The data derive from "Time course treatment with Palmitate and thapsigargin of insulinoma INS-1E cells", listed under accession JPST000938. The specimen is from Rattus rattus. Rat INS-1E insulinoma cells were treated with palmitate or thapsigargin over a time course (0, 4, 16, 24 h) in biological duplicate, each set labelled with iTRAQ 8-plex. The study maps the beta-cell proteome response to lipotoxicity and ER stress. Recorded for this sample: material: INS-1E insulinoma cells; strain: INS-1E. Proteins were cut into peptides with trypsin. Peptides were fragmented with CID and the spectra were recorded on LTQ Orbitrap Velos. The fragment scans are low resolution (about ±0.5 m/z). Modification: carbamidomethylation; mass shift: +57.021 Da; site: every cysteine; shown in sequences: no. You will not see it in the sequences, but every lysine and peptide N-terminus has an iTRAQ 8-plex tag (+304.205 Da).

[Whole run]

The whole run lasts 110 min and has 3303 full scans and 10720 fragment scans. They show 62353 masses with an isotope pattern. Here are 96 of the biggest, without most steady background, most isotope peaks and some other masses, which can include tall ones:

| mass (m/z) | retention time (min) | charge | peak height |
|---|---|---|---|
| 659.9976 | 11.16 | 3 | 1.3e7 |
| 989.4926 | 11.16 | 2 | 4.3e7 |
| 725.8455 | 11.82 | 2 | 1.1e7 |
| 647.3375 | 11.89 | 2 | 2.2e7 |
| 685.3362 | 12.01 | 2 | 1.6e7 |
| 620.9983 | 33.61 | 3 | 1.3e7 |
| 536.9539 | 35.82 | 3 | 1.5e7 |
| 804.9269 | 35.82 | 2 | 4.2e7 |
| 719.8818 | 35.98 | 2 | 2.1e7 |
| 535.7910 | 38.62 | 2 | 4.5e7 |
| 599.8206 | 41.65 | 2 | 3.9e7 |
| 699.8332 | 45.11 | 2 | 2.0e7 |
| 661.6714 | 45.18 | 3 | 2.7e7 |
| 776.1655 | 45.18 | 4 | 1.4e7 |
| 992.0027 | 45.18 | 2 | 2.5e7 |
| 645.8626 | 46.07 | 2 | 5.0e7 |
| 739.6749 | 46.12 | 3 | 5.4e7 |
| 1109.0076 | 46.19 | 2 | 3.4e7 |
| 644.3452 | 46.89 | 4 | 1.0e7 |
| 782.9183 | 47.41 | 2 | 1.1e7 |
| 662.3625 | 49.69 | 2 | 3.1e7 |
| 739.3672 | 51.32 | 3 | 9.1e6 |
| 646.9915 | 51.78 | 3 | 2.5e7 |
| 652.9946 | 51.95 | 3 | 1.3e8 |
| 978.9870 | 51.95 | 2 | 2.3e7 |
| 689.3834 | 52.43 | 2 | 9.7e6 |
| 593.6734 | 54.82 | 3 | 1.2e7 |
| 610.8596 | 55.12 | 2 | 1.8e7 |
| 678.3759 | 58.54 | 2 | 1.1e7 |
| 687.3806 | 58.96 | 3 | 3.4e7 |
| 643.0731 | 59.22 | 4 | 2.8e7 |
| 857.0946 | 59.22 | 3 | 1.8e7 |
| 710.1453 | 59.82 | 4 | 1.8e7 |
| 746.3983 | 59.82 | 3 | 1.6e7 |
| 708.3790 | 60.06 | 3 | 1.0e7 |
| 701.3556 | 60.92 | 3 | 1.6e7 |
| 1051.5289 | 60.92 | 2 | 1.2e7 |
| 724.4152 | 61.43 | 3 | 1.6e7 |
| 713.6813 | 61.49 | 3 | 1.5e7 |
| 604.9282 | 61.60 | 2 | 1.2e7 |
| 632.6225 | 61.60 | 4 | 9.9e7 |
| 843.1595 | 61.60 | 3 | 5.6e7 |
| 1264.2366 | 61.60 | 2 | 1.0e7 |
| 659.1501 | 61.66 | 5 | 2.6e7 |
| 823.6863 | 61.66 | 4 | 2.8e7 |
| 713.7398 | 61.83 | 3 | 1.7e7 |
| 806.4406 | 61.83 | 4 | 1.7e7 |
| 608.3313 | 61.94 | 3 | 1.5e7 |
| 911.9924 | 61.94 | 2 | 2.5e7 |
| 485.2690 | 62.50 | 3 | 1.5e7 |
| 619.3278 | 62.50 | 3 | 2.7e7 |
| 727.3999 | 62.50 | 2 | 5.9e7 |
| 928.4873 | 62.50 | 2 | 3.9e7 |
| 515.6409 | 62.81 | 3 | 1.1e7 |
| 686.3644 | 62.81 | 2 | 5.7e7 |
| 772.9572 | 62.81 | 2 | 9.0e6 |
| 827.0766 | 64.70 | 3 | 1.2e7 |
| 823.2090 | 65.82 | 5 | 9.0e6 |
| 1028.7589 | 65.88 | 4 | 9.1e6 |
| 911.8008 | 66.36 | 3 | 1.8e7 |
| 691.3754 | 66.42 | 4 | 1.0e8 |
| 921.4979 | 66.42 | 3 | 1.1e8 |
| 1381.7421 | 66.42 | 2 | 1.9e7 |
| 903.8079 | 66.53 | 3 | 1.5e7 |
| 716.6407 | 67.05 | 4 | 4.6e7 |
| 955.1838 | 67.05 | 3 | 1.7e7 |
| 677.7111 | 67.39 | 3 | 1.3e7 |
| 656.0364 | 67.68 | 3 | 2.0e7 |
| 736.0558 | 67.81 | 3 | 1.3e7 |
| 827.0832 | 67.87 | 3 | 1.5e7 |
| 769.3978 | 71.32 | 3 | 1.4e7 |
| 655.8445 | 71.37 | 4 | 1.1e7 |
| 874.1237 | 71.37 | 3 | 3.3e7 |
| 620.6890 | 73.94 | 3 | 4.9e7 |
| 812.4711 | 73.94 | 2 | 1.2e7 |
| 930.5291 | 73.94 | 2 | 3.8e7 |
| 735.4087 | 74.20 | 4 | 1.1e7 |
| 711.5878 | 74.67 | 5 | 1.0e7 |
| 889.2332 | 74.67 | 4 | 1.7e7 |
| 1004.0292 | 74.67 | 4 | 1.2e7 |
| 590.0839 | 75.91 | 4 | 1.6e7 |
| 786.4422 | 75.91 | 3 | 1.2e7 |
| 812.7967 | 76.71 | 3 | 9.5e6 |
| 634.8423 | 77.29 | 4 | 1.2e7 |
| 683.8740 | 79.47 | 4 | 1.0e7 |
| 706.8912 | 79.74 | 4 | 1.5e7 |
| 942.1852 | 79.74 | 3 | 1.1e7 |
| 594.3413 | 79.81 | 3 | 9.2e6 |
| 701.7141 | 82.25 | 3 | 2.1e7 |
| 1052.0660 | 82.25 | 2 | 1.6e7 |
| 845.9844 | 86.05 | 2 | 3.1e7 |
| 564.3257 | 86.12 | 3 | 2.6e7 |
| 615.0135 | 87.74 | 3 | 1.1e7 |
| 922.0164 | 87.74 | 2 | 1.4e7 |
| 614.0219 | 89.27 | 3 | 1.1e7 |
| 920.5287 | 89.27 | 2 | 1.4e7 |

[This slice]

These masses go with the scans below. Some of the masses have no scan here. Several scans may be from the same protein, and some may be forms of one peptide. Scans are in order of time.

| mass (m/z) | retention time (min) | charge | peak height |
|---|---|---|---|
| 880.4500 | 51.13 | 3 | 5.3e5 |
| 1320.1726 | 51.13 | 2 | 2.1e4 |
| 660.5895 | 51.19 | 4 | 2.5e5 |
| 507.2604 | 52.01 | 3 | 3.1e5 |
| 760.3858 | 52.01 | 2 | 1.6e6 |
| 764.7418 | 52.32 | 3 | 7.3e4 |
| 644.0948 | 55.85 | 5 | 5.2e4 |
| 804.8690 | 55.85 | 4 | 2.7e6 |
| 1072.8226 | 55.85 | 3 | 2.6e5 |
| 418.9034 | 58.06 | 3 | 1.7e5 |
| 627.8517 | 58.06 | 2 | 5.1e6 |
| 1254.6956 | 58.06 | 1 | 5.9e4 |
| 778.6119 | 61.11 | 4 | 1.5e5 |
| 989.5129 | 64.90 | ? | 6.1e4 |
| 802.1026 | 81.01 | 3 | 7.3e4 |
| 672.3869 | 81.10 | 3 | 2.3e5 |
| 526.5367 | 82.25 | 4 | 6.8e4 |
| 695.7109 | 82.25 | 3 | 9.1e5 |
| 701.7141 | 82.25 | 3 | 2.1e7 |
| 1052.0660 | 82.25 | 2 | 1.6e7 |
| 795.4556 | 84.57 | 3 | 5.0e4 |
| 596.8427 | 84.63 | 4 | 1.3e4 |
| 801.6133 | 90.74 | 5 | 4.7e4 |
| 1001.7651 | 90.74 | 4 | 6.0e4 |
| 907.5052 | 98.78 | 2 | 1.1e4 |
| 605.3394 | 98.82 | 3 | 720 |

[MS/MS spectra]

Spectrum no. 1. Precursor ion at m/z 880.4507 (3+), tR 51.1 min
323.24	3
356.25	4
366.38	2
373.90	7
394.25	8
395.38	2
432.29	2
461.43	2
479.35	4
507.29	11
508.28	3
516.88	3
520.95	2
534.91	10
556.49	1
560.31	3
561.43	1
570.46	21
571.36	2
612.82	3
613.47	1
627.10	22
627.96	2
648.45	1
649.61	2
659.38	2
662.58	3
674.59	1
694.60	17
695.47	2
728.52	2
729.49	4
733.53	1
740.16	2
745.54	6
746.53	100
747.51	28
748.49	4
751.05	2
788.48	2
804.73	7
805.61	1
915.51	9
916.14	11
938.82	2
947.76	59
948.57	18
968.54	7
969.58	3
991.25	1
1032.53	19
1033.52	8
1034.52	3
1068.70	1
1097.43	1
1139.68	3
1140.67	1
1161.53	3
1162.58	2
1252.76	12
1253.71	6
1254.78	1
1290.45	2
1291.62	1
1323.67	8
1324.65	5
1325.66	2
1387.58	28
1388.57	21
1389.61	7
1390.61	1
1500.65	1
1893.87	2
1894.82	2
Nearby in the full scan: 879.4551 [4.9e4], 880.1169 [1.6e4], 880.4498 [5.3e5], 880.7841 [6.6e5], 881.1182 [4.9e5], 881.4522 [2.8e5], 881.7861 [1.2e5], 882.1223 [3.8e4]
Top hit: RIGDPPQALPEEPM[+15.9949]EVQGAER - very strong, 99%
What each peak is: 373.90 b4++, 432.29 y4, 516.88 y9++, 534.91 b7++, 560.31 y5, 561.43 y5 13C, 570.46 b8++, 627.10 b9++, 659.38 y6, 694.60 y12++, 728.52 b4-H2O, 729.49 b4-NH3, 746.53 b4, 747.51 b4 13C, 751.05 y13++, 788.48 y7, 804.73 b12++, 947.76 y17++, 1032.53 y9, 1139.68 b8, 1140.67 b8 13C, 1161.53 y10, 1162.58 y10 13C, 1252.76 b9, 1253.71 b9 13C, 1387.58 y12, 1388.57 y12 13C

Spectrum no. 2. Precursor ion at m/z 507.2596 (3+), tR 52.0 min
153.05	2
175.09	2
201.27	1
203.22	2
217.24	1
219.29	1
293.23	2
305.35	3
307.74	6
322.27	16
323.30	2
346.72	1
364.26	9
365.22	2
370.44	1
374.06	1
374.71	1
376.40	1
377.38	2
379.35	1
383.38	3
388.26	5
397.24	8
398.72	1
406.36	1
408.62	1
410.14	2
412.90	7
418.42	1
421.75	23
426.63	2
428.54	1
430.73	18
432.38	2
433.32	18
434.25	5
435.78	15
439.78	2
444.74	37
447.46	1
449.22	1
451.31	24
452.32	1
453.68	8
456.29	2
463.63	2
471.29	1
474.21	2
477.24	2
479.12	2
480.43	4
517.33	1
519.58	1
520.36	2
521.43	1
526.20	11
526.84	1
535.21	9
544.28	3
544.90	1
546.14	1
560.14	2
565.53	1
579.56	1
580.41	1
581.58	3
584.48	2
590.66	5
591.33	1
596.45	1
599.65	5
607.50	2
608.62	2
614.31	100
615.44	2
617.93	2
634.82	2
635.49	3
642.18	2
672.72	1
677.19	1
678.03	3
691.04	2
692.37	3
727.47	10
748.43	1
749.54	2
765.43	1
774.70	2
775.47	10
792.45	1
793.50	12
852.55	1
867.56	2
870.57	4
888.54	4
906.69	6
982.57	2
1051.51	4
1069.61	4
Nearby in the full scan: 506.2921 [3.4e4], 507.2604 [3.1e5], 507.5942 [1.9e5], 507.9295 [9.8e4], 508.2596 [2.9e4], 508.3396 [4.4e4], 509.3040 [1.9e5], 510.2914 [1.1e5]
Top hit: QSDGTLYEFR - very strong, 99%
What each peak is: 307.74 y4++, 322.27 y2, 364.26 y5++, 388.26 b5-H2O++, 397.24 b5++, 433.32 b1, 444.74 b6-H2O++, 451.31 y3, 452.32 y3 13C, 453.68 b6++, 526.20 b7-H2O++, 535.21 b7++ or y9-H2O++, 544.28 y9++, 614.31 y4, 615.44 y4 13C, 635.49 b3, 692.37 b4, 727.47 y5, 775.47 b5-H2O, 793.50 b5, 888.54 b6-H2O, 906.69 b6, 982.57 y8-H2O, 1069.61 b7

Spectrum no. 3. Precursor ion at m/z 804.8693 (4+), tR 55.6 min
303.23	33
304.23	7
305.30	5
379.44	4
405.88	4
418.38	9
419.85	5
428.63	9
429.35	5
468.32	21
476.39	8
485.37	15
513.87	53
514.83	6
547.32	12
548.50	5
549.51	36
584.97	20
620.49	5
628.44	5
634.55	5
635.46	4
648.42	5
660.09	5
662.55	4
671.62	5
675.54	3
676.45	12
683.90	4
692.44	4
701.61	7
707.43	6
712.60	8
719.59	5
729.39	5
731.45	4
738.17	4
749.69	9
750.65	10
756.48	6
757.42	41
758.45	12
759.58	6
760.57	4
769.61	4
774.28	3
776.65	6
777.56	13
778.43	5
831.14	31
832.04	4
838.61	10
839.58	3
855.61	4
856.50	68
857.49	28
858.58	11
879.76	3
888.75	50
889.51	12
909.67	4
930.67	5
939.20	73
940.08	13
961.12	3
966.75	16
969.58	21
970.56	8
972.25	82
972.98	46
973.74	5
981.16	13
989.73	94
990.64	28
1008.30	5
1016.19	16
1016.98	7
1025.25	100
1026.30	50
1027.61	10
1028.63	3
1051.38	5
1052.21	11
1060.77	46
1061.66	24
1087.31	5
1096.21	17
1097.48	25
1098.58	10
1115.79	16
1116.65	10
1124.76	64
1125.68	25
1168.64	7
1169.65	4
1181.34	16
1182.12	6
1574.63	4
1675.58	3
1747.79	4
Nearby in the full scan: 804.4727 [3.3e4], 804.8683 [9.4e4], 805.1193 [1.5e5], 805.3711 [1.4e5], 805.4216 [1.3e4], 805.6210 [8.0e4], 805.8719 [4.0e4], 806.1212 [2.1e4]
Top hit: YCEVLGAAATTDYNNNHEGREEDQR - very strong, 99%
What each peak is: 303.23 y2, 418.38 y3, 468.32 b1, 485.37 b5++, 513.87 b6++, 547.32 y4, 548.50 y4 13C, 549.51 b7++, 584.97 b8++, 628.44 b2, 676.45 y5, 692.44 y11++, 729.39 a3, 749.69 y12++, 757.42 b3, 758.45 b3 13C, 831.14 y13++, 856.50 b4, 857.49 b4 13C, 888.75 y14++, 939.20 y15++, 969.58 b5, 970.56 b5 13C, 972.25 b23+++, 989.73 y16++, 1016.19 y17-H2O++, 1025.25 y17++, 1060.77 y18++, 1096.21 y19++, 1097.48 b7, 1098.58 b7 13C, 1124.76 y20++, 1168.64 b8, 1169.65 b8 13C, 1181.34 y21++

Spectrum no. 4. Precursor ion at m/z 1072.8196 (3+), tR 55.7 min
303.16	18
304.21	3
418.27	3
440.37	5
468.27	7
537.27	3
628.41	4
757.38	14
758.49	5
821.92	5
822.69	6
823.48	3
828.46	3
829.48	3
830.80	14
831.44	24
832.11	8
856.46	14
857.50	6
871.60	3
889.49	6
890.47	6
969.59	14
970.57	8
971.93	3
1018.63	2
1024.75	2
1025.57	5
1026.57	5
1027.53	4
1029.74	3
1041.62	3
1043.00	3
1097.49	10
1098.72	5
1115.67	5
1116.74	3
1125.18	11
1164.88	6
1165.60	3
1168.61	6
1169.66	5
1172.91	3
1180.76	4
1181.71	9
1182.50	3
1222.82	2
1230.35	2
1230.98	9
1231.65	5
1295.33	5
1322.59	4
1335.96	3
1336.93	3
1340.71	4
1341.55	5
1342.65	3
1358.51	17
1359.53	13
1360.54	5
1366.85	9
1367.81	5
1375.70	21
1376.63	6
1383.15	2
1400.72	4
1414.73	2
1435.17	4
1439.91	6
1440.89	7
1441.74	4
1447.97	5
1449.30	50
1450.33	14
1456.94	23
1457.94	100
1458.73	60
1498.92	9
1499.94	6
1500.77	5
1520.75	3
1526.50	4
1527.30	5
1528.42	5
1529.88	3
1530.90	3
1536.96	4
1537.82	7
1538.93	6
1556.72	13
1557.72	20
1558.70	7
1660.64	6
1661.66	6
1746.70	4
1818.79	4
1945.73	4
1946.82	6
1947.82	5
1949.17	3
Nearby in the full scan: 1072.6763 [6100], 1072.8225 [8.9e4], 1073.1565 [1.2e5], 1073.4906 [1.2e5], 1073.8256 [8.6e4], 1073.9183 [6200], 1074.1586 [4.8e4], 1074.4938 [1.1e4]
The same neutral mass as scan 3, in a different charge state and at about the same time. Recurring here: that scan's b3, b4, b5, b7, b8, y2, y3 and y13++.
Top hit: YCEVLGAAATTDYNNNHEGREEDQR - very strong, 99%
What each peak is: 303.16 y2, 418.27 y3, 468.27 b1, 628.41 b2, 757.38 b3, 758.49 b3 13C, 830.80 y13++, 832.11 y6, 856.46 b4, 857.50 b4 13C, 889.49 y7, 969.59 b5, 970.57 b5 13C, 1018.63 y8, 1097.49 b7, 1168.61 b8, 1169.66 b8 13C, 1230.98 y22++, 1295.33 y23++, 1322.59 b10-H2O, 1340.71 b10, 1457.94 b23++, 1556.72 b12, 1660.64 y13, 1661.66 y13 13C

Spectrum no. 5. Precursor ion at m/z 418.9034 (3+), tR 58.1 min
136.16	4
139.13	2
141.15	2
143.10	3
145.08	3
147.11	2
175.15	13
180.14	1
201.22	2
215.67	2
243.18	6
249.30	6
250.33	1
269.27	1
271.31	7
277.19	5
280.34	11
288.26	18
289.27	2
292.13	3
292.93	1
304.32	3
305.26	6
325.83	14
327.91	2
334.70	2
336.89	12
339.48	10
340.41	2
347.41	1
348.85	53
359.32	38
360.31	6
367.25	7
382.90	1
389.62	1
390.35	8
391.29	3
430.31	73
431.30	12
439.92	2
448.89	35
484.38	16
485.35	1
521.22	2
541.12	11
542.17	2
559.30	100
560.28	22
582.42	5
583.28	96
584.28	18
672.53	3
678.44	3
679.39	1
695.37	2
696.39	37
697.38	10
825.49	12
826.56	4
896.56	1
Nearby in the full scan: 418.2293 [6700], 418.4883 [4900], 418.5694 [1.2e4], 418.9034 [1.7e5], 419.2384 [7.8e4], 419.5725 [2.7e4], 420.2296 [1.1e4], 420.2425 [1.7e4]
Top hit: DYLEAAIR - very strong, 99%
What each peak is: 136.16 imm(Y), 175.15 y1, 280.34 y5++, 288.26 y2, 336.89 y6++, 348.85 b3++, 359.32 y3, 360.31 y3 13C, 430.31 y4, 431.30 y4 13C, 448.89 b5++, 484.38 b6++, 541.12 b7++, 559.30 y5, 560.28 y5 13C, 583.28 b2, 584.28 b2 13C, 672.53 y6, 678.44 b3-H2O, 679.39 b3-H2O 13C, 696.39 b3, 697.38 b3 13C, 825.49 b4, 826.56 b4 13C

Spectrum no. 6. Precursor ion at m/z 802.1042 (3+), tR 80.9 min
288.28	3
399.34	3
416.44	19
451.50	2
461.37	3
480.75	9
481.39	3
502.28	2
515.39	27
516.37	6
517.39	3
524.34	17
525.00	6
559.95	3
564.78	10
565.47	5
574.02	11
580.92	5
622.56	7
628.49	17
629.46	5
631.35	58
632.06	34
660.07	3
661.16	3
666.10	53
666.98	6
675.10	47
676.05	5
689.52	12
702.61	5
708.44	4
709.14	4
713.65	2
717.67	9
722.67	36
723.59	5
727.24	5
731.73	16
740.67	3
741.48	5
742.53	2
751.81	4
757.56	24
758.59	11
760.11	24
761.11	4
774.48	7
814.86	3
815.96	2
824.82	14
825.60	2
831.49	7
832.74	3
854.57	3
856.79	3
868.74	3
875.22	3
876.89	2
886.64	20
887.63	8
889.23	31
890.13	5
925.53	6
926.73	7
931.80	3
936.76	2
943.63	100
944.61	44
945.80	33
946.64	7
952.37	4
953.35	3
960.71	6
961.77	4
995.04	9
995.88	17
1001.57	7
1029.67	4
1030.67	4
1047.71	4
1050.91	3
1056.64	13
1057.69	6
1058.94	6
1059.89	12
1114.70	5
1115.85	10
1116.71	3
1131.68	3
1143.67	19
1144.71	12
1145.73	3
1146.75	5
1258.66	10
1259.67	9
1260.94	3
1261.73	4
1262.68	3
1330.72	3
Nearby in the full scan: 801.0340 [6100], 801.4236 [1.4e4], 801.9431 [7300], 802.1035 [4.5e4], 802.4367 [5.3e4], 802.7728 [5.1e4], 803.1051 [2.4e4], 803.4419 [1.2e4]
Top hit: RQLEESVDSLGEELVQLR - very strong, 99%
What each peak is: 288.28 y2, 399.34 y3-NH3, 416.44 y3 or b4++, 461.37 b1, 480.75 b5++, 515.39 y4, 516.37 y4 13C, 524.34 b6++, 574.02 b7++, 628.49 y5, 629.46 y5 13C, 631.35 b8++, 666.10 b9-H2O++, 675.10 b9++, 702.61 b3, 722.67 b10-H2O++ or y13++, 731.73 b10++, 757.56 y6, 758.59 y6 13C, 760.11 b11++, 824.82 b12++, 831.49 b4, 886.64 y7, 887.63 y7 13C, 889.23 b13++, 943.63 y8, 944.61 y8 13C, 960.71 b5, 961.77 b5 13C, 995.04 b15++, 1029.67 b6-H2O, 1047.71 b6, 1056.64 y9, 1057.69 y9 13C, 1115.85 b17++, 1143.67 y10, 1144.71 y10 13C, 1146.75 b7, 1258.66 y11, 1259.67 y11 13C, 1261.73 b8, 1262.68 b8 13C, 1330.72 b9-H2O

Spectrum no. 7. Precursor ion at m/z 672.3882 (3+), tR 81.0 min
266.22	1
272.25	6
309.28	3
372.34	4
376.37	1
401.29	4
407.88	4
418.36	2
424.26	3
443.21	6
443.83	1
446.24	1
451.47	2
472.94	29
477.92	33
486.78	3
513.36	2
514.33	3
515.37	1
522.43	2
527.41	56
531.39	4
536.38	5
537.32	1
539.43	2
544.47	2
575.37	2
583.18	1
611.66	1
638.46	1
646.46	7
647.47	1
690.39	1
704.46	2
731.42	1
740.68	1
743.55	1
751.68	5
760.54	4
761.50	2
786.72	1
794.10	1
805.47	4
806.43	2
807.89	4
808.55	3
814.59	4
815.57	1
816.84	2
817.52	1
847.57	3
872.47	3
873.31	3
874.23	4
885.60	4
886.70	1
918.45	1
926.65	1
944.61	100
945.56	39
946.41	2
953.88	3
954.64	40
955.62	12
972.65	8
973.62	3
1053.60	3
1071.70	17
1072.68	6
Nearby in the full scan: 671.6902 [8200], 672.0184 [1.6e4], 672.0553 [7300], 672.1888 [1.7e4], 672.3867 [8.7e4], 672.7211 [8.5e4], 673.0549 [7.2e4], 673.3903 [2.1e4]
Top hit: ILDPAASVPSVFIEPR - very strong, 99%
What each peak is: 272.25 y2, 401.29 y3, 472.94 y8++, 514.33 y4, 515.37 y4 13C, 527.41 b8-H2O++, 531.39 b2, 536.38 b8++, 646.46 b3, 647.47 b3 13C, 751.68 b12++, 760.54 y6, 761.50 y6 13C, 814.59 b5, 815.57 b5 13C, 847.57 y7, 885.60 b6, 886.70 b6 13C, 944.61 y8, 945.56 y8 13C, 954.64 b7-H2O, 955.62 b7-H2O 13C, 972.65 b7, 973.62 b7 13C, 1071.70 b8, 1072.68 b8 13C

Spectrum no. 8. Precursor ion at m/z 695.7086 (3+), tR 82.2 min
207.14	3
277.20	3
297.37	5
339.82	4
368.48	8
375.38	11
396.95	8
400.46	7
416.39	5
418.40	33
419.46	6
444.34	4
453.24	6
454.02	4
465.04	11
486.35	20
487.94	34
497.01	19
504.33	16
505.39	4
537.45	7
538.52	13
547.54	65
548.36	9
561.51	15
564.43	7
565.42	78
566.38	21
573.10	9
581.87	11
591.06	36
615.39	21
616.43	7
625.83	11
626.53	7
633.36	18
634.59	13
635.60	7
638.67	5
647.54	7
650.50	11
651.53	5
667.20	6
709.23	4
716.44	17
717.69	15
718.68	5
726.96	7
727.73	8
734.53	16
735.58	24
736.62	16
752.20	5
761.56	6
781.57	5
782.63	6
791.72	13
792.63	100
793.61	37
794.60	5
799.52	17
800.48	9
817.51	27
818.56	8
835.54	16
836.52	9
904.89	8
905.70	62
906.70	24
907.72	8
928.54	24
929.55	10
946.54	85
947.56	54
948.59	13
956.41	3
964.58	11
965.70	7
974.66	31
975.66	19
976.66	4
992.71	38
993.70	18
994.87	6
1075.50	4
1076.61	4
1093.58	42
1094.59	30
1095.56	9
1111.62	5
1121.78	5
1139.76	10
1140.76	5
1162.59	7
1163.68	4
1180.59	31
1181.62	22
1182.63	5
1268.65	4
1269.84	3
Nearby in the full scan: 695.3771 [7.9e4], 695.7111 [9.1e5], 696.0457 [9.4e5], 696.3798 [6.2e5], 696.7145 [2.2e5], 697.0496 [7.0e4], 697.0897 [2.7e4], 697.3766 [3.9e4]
Top hit: LFIGGLSFET[-18.0106]TEESLR - weak, 55% or LFIGGLSFETT[-18.0106]EESLR - very weak, 25% or LFIGGLSFE[-18.0106]TTEESLR - very weak, 5%
The site of the modification is ambiguous.
What each peak is for the first candidate: 375.38 y3, 396.95 b5++, 418.40 b1, 419.46 b1 13C, 486.35 y4-H2O, 497.01 b7++, 504.33 y4, 505.39 y4 13C, 537.45 a2, 538.52 y9-H2O++, 547.54 y9++, 561.51 b8-H2O++, 565.42 b2, 566.38 b2 13C, 581.87 y10-H2O++, 591.06 y10++, 615.39 y5-H2O, 633.36 y5, 647.54 y11++, 650.50 a3, 716.44 y6-H2O, 726.96 b11++, 734.53 y6, 735.58 b4, 791.72 b12++, 792.63 b5, 793.61 b5 13C, 799.52 y7-H2O, 817.51 y7, 818.56 y7 13C, 905.70 b6, 906.70 b6 13C, 928.54 y8-H2O, 929.55 y8-H2O 13C, 946.54 y8, 947.56 y8 13C, 974.66 b7-H2O, 975.66 b7-H2O 13C, 992.71 b7, 993.70 b7 13C, 1093.58 y9, 1094.59 y9 13C, 1121.78 b8-H2O, 1139.76 b8, 1140.76 b8 13C, 1162.59 y10-H2O, 1163.68 y10-H2O 13C, 1180.59 y10, 1181.62 y10 13C

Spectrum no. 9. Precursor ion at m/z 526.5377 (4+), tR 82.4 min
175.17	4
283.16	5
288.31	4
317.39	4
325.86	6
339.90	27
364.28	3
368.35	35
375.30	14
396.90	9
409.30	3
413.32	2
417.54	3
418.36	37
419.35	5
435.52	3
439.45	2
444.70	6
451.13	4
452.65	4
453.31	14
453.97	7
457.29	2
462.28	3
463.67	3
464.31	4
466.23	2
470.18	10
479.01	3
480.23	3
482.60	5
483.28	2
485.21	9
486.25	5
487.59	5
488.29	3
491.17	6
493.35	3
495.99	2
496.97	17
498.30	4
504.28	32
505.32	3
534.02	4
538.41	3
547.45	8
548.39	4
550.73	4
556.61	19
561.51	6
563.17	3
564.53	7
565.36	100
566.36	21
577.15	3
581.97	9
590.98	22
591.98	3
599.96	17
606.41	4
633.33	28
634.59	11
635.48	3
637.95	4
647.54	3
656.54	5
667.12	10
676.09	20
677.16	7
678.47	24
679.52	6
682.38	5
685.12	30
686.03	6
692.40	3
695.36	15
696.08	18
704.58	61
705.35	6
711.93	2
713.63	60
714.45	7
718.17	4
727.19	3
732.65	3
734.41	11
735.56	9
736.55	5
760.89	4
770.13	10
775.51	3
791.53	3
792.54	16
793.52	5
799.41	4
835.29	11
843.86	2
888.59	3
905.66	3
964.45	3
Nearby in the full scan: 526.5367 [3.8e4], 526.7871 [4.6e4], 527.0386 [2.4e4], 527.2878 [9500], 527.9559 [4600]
Top hit: LFIGGLSFETTEESLR - very strong, 99%
What each peak is: 175.17 y1, 288.31 y2, 339.90 b3++, 375.30 y3, 396.90 b5++, 418.36 b1, 419.35 b1 13C, 453.31 b6++, 496.97 b7++, 504.28 y4, 505.32 y4 13C, 547.45 y9-H2O++ or b2-H2O, 556.61 y9++, 565.36 b2, 566.36 b2 13C, 590.98 y10-H2O++, 599.96 y10++, 633.33 y5, 678.47 b3, 679.52 b3 13C, 685.12 y12++, 704.58 y13-H2O++, 713.63 y13++, 734.41 y6, 770.13 y14++, 792.54 b5, 793.52 b5 13C, 835.29 y7, 905.66 b6, 964.45 y8

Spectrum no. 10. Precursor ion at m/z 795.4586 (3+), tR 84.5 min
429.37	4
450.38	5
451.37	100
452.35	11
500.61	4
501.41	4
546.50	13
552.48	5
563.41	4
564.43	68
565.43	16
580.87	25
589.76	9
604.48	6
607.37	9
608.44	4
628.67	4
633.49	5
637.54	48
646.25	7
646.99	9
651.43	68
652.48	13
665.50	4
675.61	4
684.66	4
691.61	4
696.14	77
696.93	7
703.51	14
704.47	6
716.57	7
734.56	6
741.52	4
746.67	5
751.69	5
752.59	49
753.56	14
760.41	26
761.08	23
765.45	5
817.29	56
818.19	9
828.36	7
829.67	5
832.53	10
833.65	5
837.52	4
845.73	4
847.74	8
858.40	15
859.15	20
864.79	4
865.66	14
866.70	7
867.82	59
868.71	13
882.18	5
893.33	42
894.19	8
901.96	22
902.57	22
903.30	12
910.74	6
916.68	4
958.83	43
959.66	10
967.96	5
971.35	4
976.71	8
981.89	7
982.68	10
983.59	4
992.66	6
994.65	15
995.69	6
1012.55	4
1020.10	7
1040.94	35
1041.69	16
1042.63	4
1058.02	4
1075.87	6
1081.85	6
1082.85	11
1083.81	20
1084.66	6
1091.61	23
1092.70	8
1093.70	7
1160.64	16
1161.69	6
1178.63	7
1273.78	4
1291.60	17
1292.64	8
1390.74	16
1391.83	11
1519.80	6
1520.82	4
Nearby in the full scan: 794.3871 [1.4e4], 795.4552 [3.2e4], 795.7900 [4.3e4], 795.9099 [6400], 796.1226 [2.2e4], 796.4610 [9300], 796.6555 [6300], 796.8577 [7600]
Top hit: AEVVECVSLVELTSLK - very strong, 99%
What each peak is: 451.37 y1, 452.35 y1 13C, 546.50 y2-H2O or b7++, 564.43 y2, 565.43 y2 13C, 580.87 b8-H2O++, 589.76 b8++, 604.48 b3, 633.49 y3-H2O, 637.54 b9-H2O++, 651.43 y3, 652.48 y3 13C, 696.14 b10++, 703.51 b4, 704.47 b4 13C, 734.56 y4-H2O, 752.59 y4, 753.56 y4 13C, 760.41 b11++, 817.29 b12++, 832.53 b5, 833.65 b5 13C, 858.40 b13-H2O++, 865.66 y5, 866.70 y5 13C, 867.82 b13++, 901.96 b14-H2O++, 958.83 b15-H2O++, 976.71 y6-H2O, 992.66 b6, 994.65 y6, 995.69 y6 13C, 1091.61 b7, 1092.70 b7 13C, 1160.64 b8-H2O, 1161.69 b8-H2O 13C, 1178.63 b8, 1291.60 b9, 1292.64 b9 13C, 1390.74 b10, 1391.83 b10 13C, 1519.80 b11, 1520.82 b11 13C

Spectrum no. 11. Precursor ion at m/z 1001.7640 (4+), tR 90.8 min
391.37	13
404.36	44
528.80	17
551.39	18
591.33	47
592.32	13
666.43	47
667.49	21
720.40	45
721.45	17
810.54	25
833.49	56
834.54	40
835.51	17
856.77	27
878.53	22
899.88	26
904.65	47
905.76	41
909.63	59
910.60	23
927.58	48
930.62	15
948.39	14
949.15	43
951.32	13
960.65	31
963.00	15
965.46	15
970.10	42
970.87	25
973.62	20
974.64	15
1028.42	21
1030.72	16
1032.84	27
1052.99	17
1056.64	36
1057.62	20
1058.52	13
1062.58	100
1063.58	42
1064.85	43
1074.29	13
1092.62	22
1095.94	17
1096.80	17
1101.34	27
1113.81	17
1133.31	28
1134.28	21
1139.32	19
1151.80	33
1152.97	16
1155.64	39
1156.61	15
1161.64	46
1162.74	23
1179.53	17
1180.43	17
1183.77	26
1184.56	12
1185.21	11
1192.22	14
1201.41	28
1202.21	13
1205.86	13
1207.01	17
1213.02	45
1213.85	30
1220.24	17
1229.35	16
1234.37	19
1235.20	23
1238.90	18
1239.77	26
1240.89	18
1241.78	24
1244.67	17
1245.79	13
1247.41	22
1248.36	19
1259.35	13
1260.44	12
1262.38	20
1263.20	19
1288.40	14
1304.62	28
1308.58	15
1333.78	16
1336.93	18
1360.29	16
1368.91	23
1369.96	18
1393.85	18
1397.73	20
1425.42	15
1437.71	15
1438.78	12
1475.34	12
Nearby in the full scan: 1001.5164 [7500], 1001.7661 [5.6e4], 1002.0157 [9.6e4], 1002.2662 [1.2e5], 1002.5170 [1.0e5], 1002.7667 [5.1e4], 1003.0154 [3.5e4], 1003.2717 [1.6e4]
Top hit: VFDSGVM[+15.9949]VIELQTHKEEEM[+15.9949]VASALETVSER - very strong, 99%
What each peak is: 391.37 y3, 404.36 b1, 551.39 b2, 591.33 y5, 592.32 y5 13C, 666.43 b3, 667.49 b3 13C, 720.40 y6, 721.45 y6 13C, 810.54 b5, 833.49 y7, 904.65 y8, 909.63 b6, 910.60 b6 13C, 1056.64 b7, 1057.62 b7 13C, 1062.58 y10, 1063.58 y10 13C, 1064.85 y16++, 1133.31 y17++, 1155.64 b8, 1156.61 b8 13C, 1161.64 y11, 1162.74 y11 13C, 1183.77 y18++, 1308.58 y12, 1368.91 y21++, 1397.73 b10, 1425.42 y22++, 1437.71 y13, 1438.78 y13 13C

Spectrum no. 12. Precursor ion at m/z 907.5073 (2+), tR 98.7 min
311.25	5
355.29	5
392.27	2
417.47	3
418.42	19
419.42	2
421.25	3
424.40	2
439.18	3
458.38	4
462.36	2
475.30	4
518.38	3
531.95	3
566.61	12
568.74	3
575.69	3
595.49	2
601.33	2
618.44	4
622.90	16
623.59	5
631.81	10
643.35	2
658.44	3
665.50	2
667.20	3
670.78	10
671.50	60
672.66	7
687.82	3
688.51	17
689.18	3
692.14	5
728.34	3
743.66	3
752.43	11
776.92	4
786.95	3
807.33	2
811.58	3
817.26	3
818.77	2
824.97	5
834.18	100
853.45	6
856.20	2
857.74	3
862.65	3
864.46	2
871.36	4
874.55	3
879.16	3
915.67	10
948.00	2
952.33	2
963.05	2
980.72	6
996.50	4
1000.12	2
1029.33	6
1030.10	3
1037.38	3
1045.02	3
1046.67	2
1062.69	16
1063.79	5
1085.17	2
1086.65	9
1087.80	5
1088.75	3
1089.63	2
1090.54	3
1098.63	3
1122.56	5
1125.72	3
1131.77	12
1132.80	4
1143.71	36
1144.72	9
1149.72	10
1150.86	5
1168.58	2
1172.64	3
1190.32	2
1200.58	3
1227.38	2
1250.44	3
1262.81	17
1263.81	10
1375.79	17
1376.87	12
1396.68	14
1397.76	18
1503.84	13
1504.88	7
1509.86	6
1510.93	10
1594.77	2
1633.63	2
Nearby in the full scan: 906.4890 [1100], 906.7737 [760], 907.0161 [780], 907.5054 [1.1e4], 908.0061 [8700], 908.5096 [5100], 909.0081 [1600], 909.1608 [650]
Top hit: LGPVPFFSLLQYE - very strong, 99%
What each peak is: 311.25 y2, 418.42 b1, 419.42 b1 13C, 421.25 y3-H2O, 439.18 y3, 475.30 b2, 665.50 y5, 671.50 b4, 672.66 b4 13C, 752.43 y6, 915.67 b6, 1046.67 y8, 1062.69 b7, 1063.79 b7 13C, 1125.72 y9-H2O, 1131.77 b8-H2O, 1132.80 b8-H2O 13C, 1143.71 y9, 1144.72 y9 13C, 1149.72 b8, 1150.86 b8 13C, 1262.81 b9, 1263.81 b9 13C, 1375.79 b10, 1376.87 b10 13C, 1396.68 y12, 1503.84 b11, 1504.88 b11 13C

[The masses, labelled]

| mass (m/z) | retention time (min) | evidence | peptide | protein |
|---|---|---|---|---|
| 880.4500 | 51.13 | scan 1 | RIGDPPQALPEEPM[+15.9949]EVQGAER | Bag6 |
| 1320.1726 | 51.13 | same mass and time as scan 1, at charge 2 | RIGDPPQALPEEPM[+15.9949]EVQGAER | Bag6 |
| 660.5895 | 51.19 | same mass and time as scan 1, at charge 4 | RIGDPPQALPEEPM[+15.9949]EVQGAER | Bag6 |
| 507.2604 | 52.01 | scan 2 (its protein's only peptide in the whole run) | QSDGTLYEFR | Nipsnap3b (rests on one peptide) |
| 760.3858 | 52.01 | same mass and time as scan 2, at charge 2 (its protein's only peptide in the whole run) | QSDGTLYEFR | Nipsnap3b (rests on one peptide) |
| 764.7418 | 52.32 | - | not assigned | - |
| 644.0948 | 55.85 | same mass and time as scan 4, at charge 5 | YCEVLGAAATTDYNNNHEGREEDQR | Bag6 |
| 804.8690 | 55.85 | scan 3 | YCEVLGAAATTDYNNNHEGREEDQR | Bag6 |
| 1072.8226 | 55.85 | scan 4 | YCEVLGAAATTDYNNNHEGREEDQR | Bag6 |
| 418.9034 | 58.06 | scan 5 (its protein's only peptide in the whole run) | DYLEAAIR | Dhx15 (rests on one peptide) |
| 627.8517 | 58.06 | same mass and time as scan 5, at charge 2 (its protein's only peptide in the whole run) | DYLEAAIR | Dhx15 (rests on one peptide) |
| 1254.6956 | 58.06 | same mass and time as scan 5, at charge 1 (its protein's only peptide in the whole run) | DYLEAAIR | Dhx15 (rests on one peptide) |
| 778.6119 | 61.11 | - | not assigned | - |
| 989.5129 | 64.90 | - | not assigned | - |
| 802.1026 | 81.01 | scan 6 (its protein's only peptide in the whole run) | RQLEESVDSLGEELVQLR | Kif5b (rests on one peptide) |
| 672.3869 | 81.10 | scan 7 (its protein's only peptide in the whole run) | ILDPAASVPSVFIEPR | KIAA1549 homolog (D3Z9D0) (rests on one peptide) |
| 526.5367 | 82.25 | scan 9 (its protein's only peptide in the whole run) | LFIGGLSFETTEESLR | Hnrnpa2b1 (rests on one peptide) |
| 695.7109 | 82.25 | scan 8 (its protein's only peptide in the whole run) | LFIGGLSFET[-18.0106]TEESLR (site uncertain) | Hnrnpa2b1 (rests on one peptide) |
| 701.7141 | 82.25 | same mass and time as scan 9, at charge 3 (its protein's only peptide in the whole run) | LFIGGLSFETTEESLR | Hnrnpa2b1 (rests on one peptide) |
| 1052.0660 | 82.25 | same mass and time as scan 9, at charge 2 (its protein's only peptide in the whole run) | LFIGGLSFETTEESLR | Hnrnpa2b1 (rests on one peptide) |
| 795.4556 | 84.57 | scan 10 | AEVVECVSLVELTSLK | Aprt |
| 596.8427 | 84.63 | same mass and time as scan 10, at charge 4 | AEVVECVSLVELTSLK | Aprt |
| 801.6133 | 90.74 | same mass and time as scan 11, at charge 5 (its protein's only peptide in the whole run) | VFDSGVM[+15.9949]VIELQTHKEEEM[+15.9949]VASALETVSER | Vps36 (rests on one peptide) |
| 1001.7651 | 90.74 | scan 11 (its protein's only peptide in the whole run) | VFDSGVM[+15.9949]VIELQTHKEEEM[+15.9949]VASALETVSER | Vps36 (rests on one peptide) |
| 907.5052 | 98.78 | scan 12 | LGPVPFFSLLQYE | Aprt |
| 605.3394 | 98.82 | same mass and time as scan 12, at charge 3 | LGPVPFFSLLQYE | Aprt |

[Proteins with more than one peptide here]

- Scans 1, 3 and 4: 2 peptides of Large proline-rich protein BAG6 (Bag6, Q6MG49, Rattus norvegicus). These scans cover residues 292-316 and 956-976 of its 1146 residues.
- Scans 10 and 12: 2 peptides of Adenine phosphoribosyltransferase (Aprt, P36972, Rattus norvegicus). These scans cover residues 148-163 and 168-180 of its 180 residues.